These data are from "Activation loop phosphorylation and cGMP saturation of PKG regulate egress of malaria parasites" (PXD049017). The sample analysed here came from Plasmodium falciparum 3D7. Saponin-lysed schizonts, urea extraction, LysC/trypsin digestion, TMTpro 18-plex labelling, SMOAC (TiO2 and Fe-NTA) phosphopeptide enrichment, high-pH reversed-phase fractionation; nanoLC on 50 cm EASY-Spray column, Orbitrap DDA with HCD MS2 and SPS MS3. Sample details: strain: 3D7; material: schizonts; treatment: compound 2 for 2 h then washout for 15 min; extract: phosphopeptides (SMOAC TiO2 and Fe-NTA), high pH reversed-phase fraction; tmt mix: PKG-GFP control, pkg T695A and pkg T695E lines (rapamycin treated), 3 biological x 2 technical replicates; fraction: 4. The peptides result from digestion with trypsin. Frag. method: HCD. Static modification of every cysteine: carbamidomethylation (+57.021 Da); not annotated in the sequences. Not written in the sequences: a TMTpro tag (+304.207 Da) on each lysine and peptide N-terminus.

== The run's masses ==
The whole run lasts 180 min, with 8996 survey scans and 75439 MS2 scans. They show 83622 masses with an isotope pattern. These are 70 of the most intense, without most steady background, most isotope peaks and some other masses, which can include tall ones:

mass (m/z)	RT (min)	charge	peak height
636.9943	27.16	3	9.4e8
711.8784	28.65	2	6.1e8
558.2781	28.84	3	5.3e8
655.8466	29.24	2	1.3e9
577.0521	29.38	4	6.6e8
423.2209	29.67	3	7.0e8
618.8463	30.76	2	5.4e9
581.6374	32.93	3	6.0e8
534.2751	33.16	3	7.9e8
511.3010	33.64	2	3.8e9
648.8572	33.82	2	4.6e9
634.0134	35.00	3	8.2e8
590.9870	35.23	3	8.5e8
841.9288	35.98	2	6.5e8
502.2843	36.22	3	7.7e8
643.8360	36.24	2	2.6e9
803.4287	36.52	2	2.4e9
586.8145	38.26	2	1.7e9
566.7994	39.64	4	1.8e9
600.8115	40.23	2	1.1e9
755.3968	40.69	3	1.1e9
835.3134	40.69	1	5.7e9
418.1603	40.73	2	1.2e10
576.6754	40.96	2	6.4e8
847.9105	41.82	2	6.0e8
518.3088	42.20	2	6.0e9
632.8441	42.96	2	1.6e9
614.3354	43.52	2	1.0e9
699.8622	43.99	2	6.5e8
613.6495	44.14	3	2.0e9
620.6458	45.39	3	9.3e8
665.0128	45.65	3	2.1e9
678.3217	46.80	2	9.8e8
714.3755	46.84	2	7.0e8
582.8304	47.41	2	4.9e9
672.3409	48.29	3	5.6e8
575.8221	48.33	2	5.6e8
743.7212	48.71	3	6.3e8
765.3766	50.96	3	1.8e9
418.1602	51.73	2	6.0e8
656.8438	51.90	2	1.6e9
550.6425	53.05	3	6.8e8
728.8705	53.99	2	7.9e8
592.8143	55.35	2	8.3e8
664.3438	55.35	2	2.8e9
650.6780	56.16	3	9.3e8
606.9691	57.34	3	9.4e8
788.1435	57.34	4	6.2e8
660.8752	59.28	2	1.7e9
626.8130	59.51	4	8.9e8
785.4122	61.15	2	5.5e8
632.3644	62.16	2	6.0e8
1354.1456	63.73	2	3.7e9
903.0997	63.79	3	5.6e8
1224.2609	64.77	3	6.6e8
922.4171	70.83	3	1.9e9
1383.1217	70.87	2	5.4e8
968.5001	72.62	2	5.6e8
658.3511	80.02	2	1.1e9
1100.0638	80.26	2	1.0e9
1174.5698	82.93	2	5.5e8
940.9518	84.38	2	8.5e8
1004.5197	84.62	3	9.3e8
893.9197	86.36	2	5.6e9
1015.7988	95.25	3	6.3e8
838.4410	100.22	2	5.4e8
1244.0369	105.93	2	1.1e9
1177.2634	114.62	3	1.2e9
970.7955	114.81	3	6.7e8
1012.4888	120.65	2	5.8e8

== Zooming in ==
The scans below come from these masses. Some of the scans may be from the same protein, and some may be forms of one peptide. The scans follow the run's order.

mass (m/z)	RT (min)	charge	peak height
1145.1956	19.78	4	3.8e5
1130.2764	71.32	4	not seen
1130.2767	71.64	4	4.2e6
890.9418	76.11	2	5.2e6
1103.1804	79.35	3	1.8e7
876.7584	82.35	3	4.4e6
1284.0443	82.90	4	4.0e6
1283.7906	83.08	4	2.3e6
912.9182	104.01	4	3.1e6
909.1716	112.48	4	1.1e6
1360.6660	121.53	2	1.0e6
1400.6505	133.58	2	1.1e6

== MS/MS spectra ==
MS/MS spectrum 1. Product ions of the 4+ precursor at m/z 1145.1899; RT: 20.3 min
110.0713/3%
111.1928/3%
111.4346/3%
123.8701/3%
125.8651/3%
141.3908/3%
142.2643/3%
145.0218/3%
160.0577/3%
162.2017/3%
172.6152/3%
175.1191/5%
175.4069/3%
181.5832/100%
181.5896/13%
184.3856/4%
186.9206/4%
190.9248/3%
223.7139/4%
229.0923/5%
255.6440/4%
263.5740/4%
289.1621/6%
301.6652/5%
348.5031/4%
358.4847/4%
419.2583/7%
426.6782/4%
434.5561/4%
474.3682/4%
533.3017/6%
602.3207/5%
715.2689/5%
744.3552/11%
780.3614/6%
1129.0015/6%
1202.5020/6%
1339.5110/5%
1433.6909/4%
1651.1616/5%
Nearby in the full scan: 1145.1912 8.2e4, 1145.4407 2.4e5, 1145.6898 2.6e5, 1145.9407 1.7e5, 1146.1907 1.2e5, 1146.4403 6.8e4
Fragment assignments: none
Likeliest peptide: not identified

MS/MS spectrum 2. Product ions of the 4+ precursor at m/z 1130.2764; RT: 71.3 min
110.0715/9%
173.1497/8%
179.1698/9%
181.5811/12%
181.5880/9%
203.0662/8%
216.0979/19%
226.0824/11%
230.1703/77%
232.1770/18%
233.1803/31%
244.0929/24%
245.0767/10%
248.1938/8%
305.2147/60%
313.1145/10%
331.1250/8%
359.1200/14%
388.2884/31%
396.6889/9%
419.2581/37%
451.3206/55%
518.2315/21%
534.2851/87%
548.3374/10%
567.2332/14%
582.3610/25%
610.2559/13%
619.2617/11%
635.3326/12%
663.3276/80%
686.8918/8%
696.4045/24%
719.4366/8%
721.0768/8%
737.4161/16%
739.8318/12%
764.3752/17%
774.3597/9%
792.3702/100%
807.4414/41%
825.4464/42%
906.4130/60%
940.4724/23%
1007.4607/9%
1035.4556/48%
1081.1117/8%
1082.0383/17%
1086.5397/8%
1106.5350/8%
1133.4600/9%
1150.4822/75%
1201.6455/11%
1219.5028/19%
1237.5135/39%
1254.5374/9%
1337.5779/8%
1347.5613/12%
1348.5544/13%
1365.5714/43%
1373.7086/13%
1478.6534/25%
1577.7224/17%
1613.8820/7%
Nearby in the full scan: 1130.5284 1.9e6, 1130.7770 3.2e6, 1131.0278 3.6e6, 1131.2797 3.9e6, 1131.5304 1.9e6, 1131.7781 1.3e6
Fragment assignments: y1 (451.3206) | y2 (582.3610) | y3 (696.4045) | y4 (825.4464) | y4-H2O (807.4414) | tag ion (305.2147)
Likeliest peptide: DINM[Oxidation]Y[Phospho]YPTQYKNSSDGSYNSSLSMQNENMK (0.25) or DINM[Oxidation]YY[Phospho]PTQYKNSSDGSYNSSLSMQNENMK (0.10) or something unlisted (0.65)

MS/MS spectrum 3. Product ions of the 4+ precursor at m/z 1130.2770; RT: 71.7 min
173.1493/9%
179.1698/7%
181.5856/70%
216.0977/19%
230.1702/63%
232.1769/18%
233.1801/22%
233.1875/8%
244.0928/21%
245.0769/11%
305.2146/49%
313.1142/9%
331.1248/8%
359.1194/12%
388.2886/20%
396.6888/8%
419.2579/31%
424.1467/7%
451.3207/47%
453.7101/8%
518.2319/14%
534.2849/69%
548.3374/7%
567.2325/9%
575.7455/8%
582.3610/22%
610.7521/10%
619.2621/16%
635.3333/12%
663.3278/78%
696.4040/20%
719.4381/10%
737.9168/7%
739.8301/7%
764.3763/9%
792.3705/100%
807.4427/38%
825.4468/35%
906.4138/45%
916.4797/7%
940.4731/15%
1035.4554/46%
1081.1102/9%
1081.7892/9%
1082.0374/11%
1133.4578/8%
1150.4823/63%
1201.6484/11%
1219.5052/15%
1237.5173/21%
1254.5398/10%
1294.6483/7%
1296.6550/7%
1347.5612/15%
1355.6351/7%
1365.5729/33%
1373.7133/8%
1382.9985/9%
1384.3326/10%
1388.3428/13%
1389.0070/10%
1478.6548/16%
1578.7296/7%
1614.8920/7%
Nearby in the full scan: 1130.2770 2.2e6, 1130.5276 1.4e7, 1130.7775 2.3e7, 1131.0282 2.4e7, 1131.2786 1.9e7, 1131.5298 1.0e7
Fragment assignments: y1 (451.3207) | y2 (582.3610) | y3 (696.4040) | y4 (825.4468) | y4-H2O (807.4427) | tag ion (305.2146)
Likeliest peptide: DINM[Oxidation]Y[Phospho]YPTQYKNSSDGSYNSSLSMQNENMK (0.30) or DINM[Oxidation]YY[Phospho]PTQYKNSSDGSYNSSLSMQNENMK (0.10) or something unlisted (0.60)

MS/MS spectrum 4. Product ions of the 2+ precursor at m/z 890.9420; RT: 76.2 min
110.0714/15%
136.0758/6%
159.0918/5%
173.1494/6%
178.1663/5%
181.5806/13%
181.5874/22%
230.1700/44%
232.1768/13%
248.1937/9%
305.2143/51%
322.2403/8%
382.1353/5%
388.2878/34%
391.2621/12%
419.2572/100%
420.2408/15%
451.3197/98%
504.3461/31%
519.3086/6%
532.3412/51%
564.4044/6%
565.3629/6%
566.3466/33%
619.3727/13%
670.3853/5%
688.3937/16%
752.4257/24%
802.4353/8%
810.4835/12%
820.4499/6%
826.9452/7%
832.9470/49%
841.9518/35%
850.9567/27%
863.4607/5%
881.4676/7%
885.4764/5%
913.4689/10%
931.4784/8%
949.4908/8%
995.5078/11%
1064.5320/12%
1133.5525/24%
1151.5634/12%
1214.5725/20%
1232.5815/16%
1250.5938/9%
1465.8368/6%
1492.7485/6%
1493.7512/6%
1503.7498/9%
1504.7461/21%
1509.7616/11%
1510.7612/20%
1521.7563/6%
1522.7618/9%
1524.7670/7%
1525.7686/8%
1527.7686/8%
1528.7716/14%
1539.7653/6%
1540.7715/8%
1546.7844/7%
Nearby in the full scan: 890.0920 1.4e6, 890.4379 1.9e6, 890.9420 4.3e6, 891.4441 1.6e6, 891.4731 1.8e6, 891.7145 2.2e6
Fragment assignments: y1 (451.3197) | y2 (566.3466) | y3 (752.4257) | y4 (881.4676) | y5 (995.5078) | b1 (419.2572) | b2 (532.3412) | b3 (619.3727) | y4-H2O (863.4607) | y6-H3PO4 (1064.5320) | y7-H3PO4 (1151.5634) | b4-H3PO4 (688.3937) | b5-H3PO4 (802.4353) | b6-H3PO4 (931.4784) | b8-H3PO4 (1232.5815) | a1 (391.2621) | a2 (504.3461) | prec-H3PO4(2+) (841.9518) | Imm-W (159.0918) | tag ion (305.2143)
Likeliest peptide: NISS[Phospho]NEWDK (0.99)

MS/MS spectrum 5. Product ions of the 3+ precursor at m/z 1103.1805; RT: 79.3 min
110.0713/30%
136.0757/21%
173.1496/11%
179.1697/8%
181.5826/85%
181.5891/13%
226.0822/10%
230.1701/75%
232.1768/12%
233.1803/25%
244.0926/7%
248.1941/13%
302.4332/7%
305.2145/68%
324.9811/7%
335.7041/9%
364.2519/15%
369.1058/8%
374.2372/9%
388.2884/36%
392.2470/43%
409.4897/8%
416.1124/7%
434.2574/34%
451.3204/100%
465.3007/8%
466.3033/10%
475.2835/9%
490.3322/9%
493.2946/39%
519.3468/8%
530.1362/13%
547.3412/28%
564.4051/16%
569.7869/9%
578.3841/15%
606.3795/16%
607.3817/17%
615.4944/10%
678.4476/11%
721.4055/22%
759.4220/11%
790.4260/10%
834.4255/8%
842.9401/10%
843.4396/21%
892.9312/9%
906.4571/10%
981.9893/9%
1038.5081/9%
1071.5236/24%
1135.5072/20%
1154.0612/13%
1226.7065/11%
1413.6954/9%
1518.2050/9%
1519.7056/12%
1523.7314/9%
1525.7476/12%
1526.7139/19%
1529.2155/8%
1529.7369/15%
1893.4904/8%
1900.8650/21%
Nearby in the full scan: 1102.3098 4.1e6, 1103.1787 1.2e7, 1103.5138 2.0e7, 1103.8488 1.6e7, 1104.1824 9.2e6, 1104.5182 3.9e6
Fragment assignments: y1 (451.3204) | y2 (564.4051) | y3 (678.4476) | b1 (392.2470) | b2 (493.2946) | b3 (606.3795) | b4 (721.4055) | b2-H2O (475.2835) | b5-H3PO4 (790.4260) | b8-H3PO4 (1135.5072) | a1 (364.2519) | a2 (465.3007) | a3 (578.3841) | Imm-Y (136.0757) | tag ion (305.2145)
Likeliest peptide: STLDS[Phospho]DDDIYDNTNENRNYNIK (0.85) or something unlisted (0.15)

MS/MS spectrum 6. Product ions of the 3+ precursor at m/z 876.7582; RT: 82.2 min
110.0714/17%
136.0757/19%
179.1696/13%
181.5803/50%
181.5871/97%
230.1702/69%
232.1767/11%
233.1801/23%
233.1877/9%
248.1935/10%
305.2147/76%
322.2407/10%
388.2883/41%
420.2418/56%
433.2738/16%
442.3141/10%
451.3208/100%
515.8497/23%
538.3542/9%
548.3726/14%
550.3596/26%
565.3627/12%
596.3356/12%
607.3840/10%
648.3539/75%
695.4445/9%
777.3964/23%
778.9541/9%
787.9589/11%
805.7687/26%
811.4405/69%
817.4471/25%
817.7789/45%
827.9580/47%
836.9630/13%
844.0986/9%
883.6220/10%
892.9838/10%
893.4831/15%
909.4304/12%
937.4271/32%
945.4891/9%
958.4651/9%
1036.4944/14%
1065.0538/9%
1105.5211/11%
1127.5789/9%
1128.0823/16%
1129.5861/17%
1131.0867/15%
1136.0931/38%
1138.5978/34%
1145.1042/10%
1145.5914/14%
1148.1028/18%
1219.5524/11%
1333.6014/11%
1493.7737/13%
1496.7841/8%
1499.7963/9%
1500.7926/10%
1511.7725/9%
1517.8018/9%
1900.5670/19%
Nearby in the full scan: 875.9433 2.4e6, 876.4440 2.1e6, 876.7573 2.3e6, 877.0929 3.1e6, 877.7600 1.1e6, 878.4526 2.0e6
Fragment assignments: y1 (451.3208) | y2 (883.6220) | y2(2+) (442.3141) | y3(2+) (515.8497) | b1 (420.2418) | b3 (648.3539) | b4 (777.3964) | b5 (937.4271) | b6 (1036.4944) | y4-H3PO4(2+) (550.3596) | y5-H3PO4(2+) (607.3840) | b7-H3PO4 (1105.5211) | b8-H3PO4 (1219.5524) | b9-H3PO4 (1333.6014) | a5 (909.4304) | prec-H3PO4(3+) (844.0986) | tag ion (305.2147)
Likeliest peptide: DLDECVS[Phospho]NNS[Phospho]FKK (0.99)

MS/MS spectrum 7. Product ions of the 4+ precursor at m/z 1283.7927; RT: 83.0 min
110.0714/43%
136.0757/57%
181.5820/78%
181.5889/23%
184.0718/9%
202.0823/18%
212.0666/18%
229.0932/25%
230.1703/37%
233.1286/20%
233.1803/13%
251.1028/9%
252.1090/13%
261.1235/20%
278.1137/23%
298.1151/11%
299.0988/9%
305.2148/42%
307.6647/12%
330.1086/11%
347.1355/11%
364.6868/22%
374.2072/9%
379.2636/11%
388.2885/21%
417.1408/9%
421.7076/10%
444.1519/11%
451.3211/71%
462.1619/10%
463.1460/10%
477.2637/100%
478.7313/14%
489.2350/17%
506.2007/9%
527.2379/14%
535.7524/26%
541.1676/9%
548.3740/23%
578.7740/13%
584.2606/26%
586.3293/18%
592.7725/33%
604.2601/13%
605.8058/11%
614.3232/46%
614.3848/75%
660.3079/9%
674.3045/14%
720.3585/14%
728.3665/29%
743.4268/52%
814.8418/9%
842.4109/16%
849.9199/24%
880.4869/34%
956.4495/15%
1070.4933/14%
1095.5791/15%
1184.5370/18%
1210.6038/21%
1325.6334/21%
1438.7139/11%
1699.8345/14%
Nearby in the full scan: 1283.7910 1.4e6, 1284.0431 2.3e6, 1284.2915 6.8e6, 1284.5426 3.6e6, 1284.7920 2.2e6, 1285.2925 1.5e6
Fragment assignments: y1 (451.3211) | y2 (614.3848) | y3 (743.4268) | y4 (880.4869) | y6 (1095.5791) | y7 (1210.6038) | y7(2+) (605.8058) | y8 (1325.6334) | y9 (1438.7139) | y11(2+) (849.9199) | b2 (477.2637) | b3 (614.3232) | b3(2+) (307.6647) | b4 (728.3665) | b4(2+) (364.6868) | b5 (842.4109) | b5(2+) (421.7076) | b6 (956.4495) | b6(2+) (478.7313) | b7 (1070.4933) | b7(2+) (535.7524) | b8 (1184.5370) | b8(2+) (592.7725) | b9(2+) (674.3045) | b7-NH3(2+) (527.2379) | b8-NH3(2+) (584.2606) | a3 (586.3293) | internal NS-H2O (184.0718) | internal NS (202.0823) | internal NN (229.0932) | internal PY-CO (233.1286) | internal YS (251.1028) | internal HN (252.1090) | internal PY (261.1235) | internal NY (278.1137) | internal PYL (374.2072) | internal PYLD (489.2350) | internal NNNY (506.2007) | internal PYLDD (604.2601) | Imm-H (110.0714) | Imm-Y (136.0757) | tag ion (305.2148)
Likeliest peptide: GDHNNNNNYNNS[Phospho]YDNNNYSDDIYNSNPYLDDTNHEYK (0.30) or GDHNNNNNYNNSYDNNNYS[Phospho]DDIYNSNPYLDDTNHEYK (0.25) or GDHNNNNNYNNSYDNNNYSDDIYNS[Phospho]NPYLDDTNHEYK (0.15) or GDHNNNNNYNNSY[Phospho]DNNNYSDDIYNSNPYLDDTNHEYK (0.05) or something unlisted (0.25)

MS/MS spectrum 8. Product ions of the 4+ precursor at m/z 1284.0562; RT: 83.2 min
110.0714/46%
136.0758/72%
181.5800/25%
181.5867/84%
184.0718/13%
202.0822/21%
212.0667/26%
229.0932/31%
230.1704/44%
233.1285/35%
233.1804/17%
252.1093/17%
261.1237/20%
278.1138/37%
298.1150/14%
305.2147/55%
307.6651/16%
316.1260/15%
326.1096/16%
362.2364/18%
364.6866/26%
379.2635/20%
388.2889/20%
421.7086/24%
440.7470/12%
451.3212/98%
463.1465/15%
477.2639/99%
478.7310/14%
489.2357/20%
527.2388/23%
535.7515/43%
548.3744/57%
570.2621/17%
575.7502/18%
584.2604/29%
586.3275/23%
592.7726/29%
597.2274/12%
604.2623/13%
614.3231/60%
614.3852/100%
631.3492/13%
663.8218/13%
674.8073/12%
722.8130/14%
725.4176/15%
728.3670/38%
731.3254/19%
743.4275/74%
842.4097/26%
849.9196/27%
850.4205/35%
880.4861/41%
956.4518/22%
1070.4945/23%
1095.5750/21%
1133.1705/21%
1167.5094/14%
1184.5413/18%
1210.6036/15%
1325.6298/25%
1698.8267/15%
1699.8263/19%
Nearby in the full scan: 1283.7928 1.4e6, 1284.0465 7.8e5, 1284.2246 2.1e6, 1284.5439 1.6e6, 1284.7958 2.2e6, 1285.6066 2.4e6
Fragment assignments: y1 (451.3212) | y2 (614.3852) | y3 (743.4275) | y4 (880.4861) | y4(2+) (440.7470) | y6 (1095.5750) | y7 (1210.6036) | y8 (1325.6298) | y11 (1698.8267) | y11(2+) (849.9196) | b1 (362.2364) | b2 (477.2639) | b3 (614.3231) | b3(2+) (307.6651) | b4 (728.3670) | b4(2+) (364.6866) | b5 (842.4097) | b5(2+) (421.7086) | b6 (956.4518) | b6(2+) (478.7310) | b7 (1070.4945) | b7(2+) (535.7515) | b8 (1184.5413) | b8(2+) (592.7726) | b10(2+) (731.3254) | y3-H2O (725.4176) | b7-NH3(2+) (527.2388) | b8-NH3 (1167.5094) | b8-NH3(2+) (584.2604) | b10-NH3(2+) (722.8130) | a3 (586.3275) | internal NS-H2O (184.0718) | internal NS (202.0822) | internal NN (229.0932) | internal PY-CO (233.1285) | internal HN (252.1093) | internal PY (261.1237) | internal NY (278.1138) | internal NSN-H2O (298.1150) | internal NSN (316.1260) | internal PYLD (489.2357) | internal PYLDD (604.2623) | Imm-H (110.0714) | Imm-Y (136.0758) | tag ion (305.2147) | y11(2+)+i (850.4205) | y11+i (1699.8263)
Likeliest peptide: GDHNNNNNYNNS[Phospho]YDNNNYSDDIYNSNPYLDDTNHEYK selected as M+1 (0.25) or GDHNNNNNYNNSYDNNNYS[Phospho]DDIYNSNPYLDDTNHEYK selected as M+1 (0.20) or GDHNNNNNYNNSYDNNNYSDDIYNS[Phospho]NPYLDDTNHEYK selected as M+1 (0.15) or something unlisted (0.40)

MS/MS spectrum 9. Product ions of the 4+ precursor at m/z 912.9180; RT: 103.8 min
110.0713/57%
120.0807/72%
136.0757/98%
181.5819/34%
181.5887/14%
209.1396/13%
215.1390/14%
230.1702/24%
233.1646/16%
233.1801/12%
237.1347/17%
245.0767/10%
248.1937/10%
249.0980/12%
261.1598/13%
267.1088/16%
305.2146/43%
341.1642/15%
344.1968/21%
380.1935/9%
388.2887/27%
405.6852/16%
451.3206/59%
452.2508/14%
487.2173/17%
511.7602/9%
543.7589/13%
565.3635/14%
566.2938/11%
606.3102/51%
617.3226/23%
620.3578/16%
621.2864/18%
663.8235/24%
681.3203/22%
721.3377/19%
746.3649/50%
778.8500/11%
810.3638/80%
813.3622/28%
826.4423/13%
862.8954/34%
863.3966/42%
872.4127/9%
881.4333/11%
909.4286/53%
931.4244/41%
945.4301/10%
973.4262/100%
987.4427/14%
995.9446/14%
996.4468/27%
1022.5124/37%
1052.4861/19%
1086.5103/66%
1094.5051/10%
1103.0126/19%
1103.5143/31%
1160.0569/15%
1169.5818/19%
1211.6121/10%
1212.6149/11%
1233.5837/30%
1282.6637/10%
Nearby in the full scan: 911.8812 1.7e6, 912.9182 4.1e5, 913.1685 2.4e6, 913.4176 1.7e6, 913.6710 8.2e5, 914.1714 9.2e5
Fragment assignments: y1 (451.3206) | y2 (565.3635) | y4 (826.4423) | y7 (1211.6121) | y7(2+) (606.3102) | y8(2+) (663.8235) | y9(2+) (721.3377) | y10(2+) (778.8500) | b1 (452.2508) | b2 (566.2938) | b3 (681.3203) | b4 (810.3638) | b5 (973.4262) | b6 (1086.5103) | b7 (1233.5837) | y11-H3PO4(2+) (813.3622) | y12-H3PO4(2+) (862.8954) | y13-H3PO4(2+) (931.4244) | y14-H3PO4(2+) (995.9446) | y15-H3PO4(2+) (1052.4861) | y16-H3PO4(2+) (1103.0126) | b3-CH4SO (617.3226) | b4-CH4SO (746.3649) | b5-CH4SO (909.4286) | b6-CH4SO (1022.5124) | b7-CH4SO (1169.5818) | b8-CH4SO (1282.6637) | a5 (945.4301) | internal HV-CO (209.1396) | internal LT (215.1390) | internal LF-CO (233.1646) | internal HV (237.1347) | internal DE (245.0767) | internal EH-H2O (249.0980) | internal LF (261.1598) | internal EH (267.1088) | internal LEH (380.1935) | Imm-H (110.0713) | Imm-F (120.0807) | Imm-Y (136.0757) | tag ion (305.2146) | y12-H3PO4(2+)+i (863.3966) | y14-H3PO4(2+)+i (996.4468) | y16-H3PO4(2+)+i (1103.5143) | y7+i (1212.6149)
Likeliest peptide: M[Oxidation]NDEYLFLTLEHVS[Phospho]DDDNRDTCNK (0.99)

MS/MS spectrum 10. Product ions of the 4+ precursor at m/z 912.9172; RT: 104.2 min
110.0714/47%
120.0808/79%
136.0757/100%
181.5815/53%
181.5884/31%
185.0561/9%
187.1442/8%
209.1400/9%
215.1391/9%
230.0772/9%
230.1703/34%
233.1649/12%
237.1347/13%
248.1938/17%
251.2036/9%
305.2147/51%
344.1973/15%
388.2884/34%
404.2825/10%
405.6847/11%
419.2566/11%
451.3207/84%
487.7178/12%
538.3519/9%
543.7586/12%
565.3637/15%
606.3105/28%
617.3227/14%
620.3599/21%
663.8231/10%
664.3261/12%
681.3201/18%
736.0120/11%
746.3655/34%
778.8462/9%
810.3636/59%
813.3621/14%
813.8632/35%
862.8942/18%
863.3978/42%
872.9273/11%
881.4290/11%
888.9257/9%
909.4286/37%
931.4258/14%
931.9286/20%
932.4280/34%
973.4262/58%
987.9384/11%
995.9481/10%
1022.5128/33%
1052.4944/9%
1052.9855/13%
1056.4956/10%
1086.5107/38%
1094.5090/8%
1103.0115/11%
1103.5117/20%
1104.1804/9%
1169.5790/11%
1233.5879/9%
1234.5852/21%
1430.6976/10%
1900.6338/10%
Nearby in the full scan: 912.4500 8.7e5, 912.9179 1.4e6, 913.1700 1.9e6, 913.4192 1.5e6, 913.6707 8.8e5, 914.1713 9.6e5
The same precursor as scan 9 and at about the same time. Shared peaks include scan 9's b5, b6, b7, y1, y2, y7(2+), y8(2+) and y10(2+).
Fragment assignments: y1 (451.3207) | y2 (565.3637) | y7(2+) (606.3105) | y8(2+) (663.8231) | y10(2+) (778.8462) | b3 (681.3201) | b4 (810.3636) | b5 (973.4262) | b6 (1086.5107) | b7 (1233.5879) | y11-H3PO4(2+) (813.3621) | y12-H3PO4(2+) (862.8942) | y13-H3PO4(2+) (931.4258) | y14-H3PO4(2+) (995.9481) | y15-H3PO4(2+) (1052.4944) | y16-H3PO4(2+) (1103.0115) | b3-CH4SO (617.3227) | b4-CH4SO (746.3655) | b5-CH4SO (909.4286) | b6-CH4SO (1022.5128) | b7-CH4SO (1169.5790) | b9-NH3 (1430.6976) | internal LT-CO (187.1442) | internal HV-CO (209.1400) | internal LT (215.1391) | internal ND (230.0772) | internal HV (237.1347) | Imm-H (110.0714) | Imm-F (120.0808) | Imm-Y (136.0757) | tag ion (305.2147) | y8(2+)+i (664.3261) | y13-H3PO4(2+)+i (931.9286) | y13-H3PO4(2+)+2i (932.4280) | y16-H3PO4(2+)+i (1103.5117)
Likeliest peptide: M[Oxidation]NDEYLFLTLEHVS[Phospho]DDDNRDTCNK (0.99)

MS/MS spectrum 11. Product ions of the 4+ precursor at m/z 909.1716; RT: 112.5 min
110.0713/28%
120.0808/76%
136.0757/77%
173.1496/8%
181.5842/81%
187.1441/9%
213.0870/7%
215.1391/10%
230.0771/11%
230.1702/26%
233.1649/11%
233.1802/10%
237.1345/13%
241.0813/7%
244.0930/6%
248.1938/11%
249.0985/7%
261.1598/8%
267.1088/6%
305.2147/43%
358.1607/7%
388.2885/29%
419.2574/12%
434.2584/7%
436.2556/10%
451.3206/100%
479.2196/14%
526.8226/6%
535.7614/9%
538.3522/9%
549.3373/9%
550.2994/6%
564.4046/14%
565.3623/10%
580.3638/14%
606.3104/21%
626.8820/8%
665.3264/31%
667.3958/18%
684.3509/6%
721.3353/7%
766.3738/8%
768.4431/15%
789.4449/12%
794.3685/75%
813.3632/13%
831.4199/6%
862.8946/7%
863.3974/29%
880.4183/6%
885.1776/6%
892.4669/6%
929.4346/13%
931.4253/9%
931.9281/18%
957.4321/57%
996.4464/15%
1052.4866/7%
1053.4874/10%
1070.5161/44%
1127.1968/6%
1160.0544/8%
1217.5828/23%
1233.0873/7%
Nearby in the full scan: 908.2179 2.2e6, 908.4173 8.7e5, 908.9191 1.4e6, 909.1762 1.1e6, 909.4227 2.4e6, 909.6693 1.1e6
Fragment assignments: y1 (451.3206) | y2 (565.3623) | y7(2+) (606.3104) | y9(2+) (721.3353) | b1 (436.2556) | b2 (550.2994) | b3 (665.3264) | b4 (794.3685) | b5 (957.4321) | b6 (1070.5161) | b7 (1217.5828) | y11-H3PO4(2+) (813.3632) | y12-H3PO4(2+) (862.8946) | y13-H3PO4(2+) (931.4253) | y18-H3PO4(2+) (1233.0873) | b6-NH3 (1053.4874) | a4 (766.3738) | a5 (929.4346) | internal LT-CO (187.1441) | internal LT (215.1391) | internal ND (230.0771) | internal LF-CO (233.1649) | internal HV (237.1345) | internal EH-H2O (249.0985) | internal LF (261.1598) | internal EH (267.1088) | Imm-H (110.0713) | Imm-F (120.0808) | Imm-Y (136.0757) | tag ion (305.2147) | y12-H3PO4(2+)+i (863.3974) | y13-H3PO4(2+)+i (931.9281)
Likeliest peptide: MNDEYLFLTLEHVS[Phospho]DDDNRDTCNK selected as M+1 (0.98)

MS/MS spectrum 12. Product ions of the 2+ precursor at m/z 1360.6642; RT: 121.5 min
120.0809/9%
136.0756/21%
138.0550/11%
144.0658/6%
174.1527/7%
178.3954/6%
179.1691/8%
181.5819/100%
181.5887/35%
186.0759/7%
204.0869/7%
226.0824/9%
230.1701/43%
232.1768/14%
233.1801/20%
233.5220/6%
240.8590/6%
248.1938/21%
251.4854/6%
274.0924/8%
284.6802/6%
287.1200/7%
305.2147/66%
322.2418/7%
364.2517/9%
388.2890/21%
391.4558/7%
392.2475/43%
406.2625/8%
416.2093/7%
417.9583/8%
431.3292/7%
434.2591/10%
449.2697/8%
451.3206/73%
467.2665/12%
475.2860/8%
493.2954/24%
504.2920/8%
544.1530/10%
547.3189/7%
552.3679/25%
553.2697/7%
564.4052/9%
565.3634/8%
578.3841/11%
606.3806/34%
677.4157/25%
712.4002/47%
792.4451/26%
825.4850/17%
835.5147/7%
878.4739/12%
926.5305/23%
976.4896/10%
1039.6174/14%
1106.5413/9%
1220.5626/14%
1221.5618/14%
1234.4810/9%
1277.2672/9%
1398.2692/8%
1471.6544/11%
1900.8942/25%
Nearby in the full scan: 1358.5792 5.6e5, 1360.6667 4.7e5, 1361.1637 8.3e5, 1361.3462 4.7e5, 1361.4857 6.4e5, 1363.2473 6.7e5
Fragment assignments: y1 (451.3206) | y2 (552.3679) | y3 (712.4002) | y4 (825.4850) | y5 (926.5305) | y6 (1039.6174) | b1 (392.2475) | b2 (493.2954) | b3 (606.3806) | b4 (677.4157) | b5 (792.4451) | b2-H2O (475.2860) | b7-H3PO4 (976.4896) | b9-H3PO4 (1220.5626) | a1 (364.2517) | a3 (578.3841) | Imm-Y (136.0756) | tag ion (305.2147) | b9-H3PO4+i (1221.5618)
Likeliest peptide: STLADS[Phospho]DEDYSIITLCTK (0.98)

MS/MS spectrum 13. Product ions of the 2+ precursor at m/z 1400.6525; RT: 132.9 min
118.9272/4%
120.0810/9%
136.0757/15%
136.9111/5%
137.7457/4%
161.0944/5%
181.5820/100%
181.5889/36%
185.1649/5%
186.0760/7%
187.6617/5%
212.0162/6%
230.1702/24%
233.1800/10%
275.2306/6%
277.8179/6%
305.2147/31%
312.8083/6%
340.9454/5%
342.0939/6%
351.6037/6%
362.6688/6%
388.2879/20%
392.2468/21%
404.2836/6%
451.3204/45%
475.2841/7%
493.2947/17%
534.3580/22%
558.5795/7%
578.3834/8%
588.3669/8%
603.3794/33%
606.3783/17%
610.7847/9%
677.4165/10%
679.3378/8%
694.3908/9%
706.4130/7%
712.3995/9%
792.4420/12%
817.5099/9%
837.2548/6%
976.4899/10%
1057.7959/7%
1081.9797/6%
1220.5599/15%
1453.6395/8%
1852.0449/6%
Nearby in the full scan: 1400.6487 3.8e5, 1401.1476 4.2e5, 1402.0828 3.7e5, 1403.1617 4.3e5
Against scan 12, the neutral mass is about 79.98 Da heavier. The peaks in common include scan 12's b1, b2, b3, b4, b5 and y1.
Fragment assignments: y1 (451.3204) | b1 (392.2468) | b2 (493.2947) | b3 (606.3783) | b4 (677.4165) | b5 (792.4420) | y2-H3PO4 (534.3580) | y3-H3PO4 (694.3908) | b2-H2O (475.2841) | b3-H2O (588.3669) | b7-H3PO4 (976.4899) | b9-H3PO4 (1220.5599) | a3 (578.3834) | Imm-Y (136.0757) | tag ion (305.2147)
Likeliest peptide: STLADS[Phospho]DEDYSIITLCT[Phospho]K (0.70) or STLADS[Phospho]DEDYS[Phospho]IITLCTK (0.10) or STLADS[Phospho]DEDYSIIT[Phospho]LCTK (0.10)

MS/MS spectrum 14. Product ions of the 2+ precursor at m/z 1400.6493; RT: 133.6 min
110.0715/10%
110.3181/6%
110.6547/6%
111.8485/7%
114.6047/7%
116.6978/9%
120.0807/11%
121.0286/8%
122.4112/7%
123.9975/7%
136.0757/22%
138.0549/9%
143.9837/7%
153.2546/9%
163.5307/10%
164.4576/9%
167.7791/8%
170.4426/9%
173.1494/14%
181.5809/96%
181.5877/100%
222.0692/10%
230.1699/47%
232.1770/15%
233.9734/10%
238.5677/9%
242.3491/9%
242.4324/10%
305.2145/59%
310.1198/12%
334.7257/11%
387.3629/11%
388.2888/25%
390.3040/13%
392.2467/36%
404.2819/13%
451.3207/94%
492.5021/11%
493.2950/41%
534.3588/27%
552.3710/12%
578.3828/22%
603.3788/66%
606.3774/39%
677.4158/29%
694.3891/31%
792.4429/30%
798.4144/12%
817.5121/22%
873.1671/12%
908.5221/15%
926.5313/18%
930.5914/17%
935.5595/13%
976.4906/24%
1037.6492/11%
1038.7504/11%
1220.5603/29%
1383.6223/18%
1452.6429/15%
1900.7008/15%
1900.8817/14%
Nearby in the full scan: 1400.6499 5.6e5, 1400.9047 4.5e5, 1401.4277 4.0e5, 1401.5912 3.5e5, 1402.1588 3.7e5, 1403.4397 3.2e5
Against scan 12, this peptide measures about 79.97 Da heavier. The peaks in common include that scan's b1, b2, b3, b4, b5 and y1.
Fragment assignments: y1 (451.3207) | b1 (392.2467) | b2 (493.2950) | b3 (606.3774) | b4 (677.4158) | b5 (792.4429) | y2-H3PO4 (534.3588) | y3-H3PO4 (694.3891) | y5-H3PO4 (908.5221) | b7-H3PO4 (976.4906) | b9-H3PO4 (1220.5603) | b10-H3PO4 (1383.6223) | a3 (578.3828) | Imm-Y (136.0757) | tag ion (305.2145)
Likeliest peptide: STLADS[Phospho]DEDYSIITLCT[Phospho]K (0.90) or STLADS[Phospho]DEDYS[Phospho]IITLCTK (0.05)

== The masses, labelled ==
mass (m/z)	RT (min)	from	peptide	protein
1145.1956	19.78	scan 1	unknown	-
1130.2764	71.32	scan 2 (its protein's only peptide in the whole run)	DINM[Oxidation]Y[Phospho]YPTQYKNSSDGSYNSSLSMQNENMK (only a guess)	Uncharacterized protein (Q8IHZ8), if the peptide is right (rests on one peptide)
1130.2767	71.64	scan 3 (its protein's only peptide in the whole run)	DINM[Oxidation]Y[Phospho]YPTQYKNSSDGSYNSSLSMQNENMK (only a guess)	Uncharacterized protein (Q8IHZ8), if the peptide is right (rests on one peptide)
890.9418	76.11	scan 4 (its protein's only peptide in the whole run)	NISS[Phospho]NEWDK	Kinesin-like protein KIN-8B (Q8I235) (rests on one peptide)
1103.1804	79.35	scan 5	STLDS[Phospho]DDDIYDNTNENRNYNIK	Uncharacterized protein (C0H5K3)
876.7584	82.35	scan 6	DLDECVS[Phospho]NNS[Phospho]FKK	Uncharacterized protein (C0H5K3)
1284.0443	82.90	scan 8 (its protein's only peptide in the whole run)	GDHNNNNNYNNS[Phospho]YDNNNYSDDIYNSNPYLDDTNHEYK selected as M+1 (only a guess)	Cullin-like protein, putative (C6KTD3), if the peptide is right (rests on one peptide)
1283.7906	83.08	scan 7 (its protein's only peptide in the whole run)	GDHNNNNNYNNS[Phospho]YDNNNYSDDIYNSNPYLDDTNHEYK (only a guess)	Cullin-like protein, putative (C6KTD3), if the peptide is right (rests on one peptide)
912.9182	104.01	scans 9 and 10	M[Oxidation]NDEYLFLTLEHVS[Phospho]DDDNRDTCNK	Uncharacterized protein (C0H5K3)
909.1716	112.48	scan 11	MNDEYLFLTLEHVS[Phospho]DDDNRDTCNK selected as M+1	Uncharacterized protein (C0H5K3)
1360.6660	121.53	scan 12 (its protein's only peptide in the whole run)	STLADS[Phospho]DEDYSIITLCTK	CDPK5 (rests on one peptide)
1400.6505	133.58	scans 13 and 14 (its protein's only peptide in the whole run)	STLADS[Phospho]DEDYSIITLCT[Phospho]K (site uncertain)	CDPK5 (rests on one peptide)

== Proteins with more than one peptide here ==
- Scans 5, 6, 9, 10 and 11: 3 peptides of Uncharacterized protein (PF3D7_1362800, C0H5K3). These scans cover residues 960-983, 1569-1581 and 1710-1731 of its 2183 residues.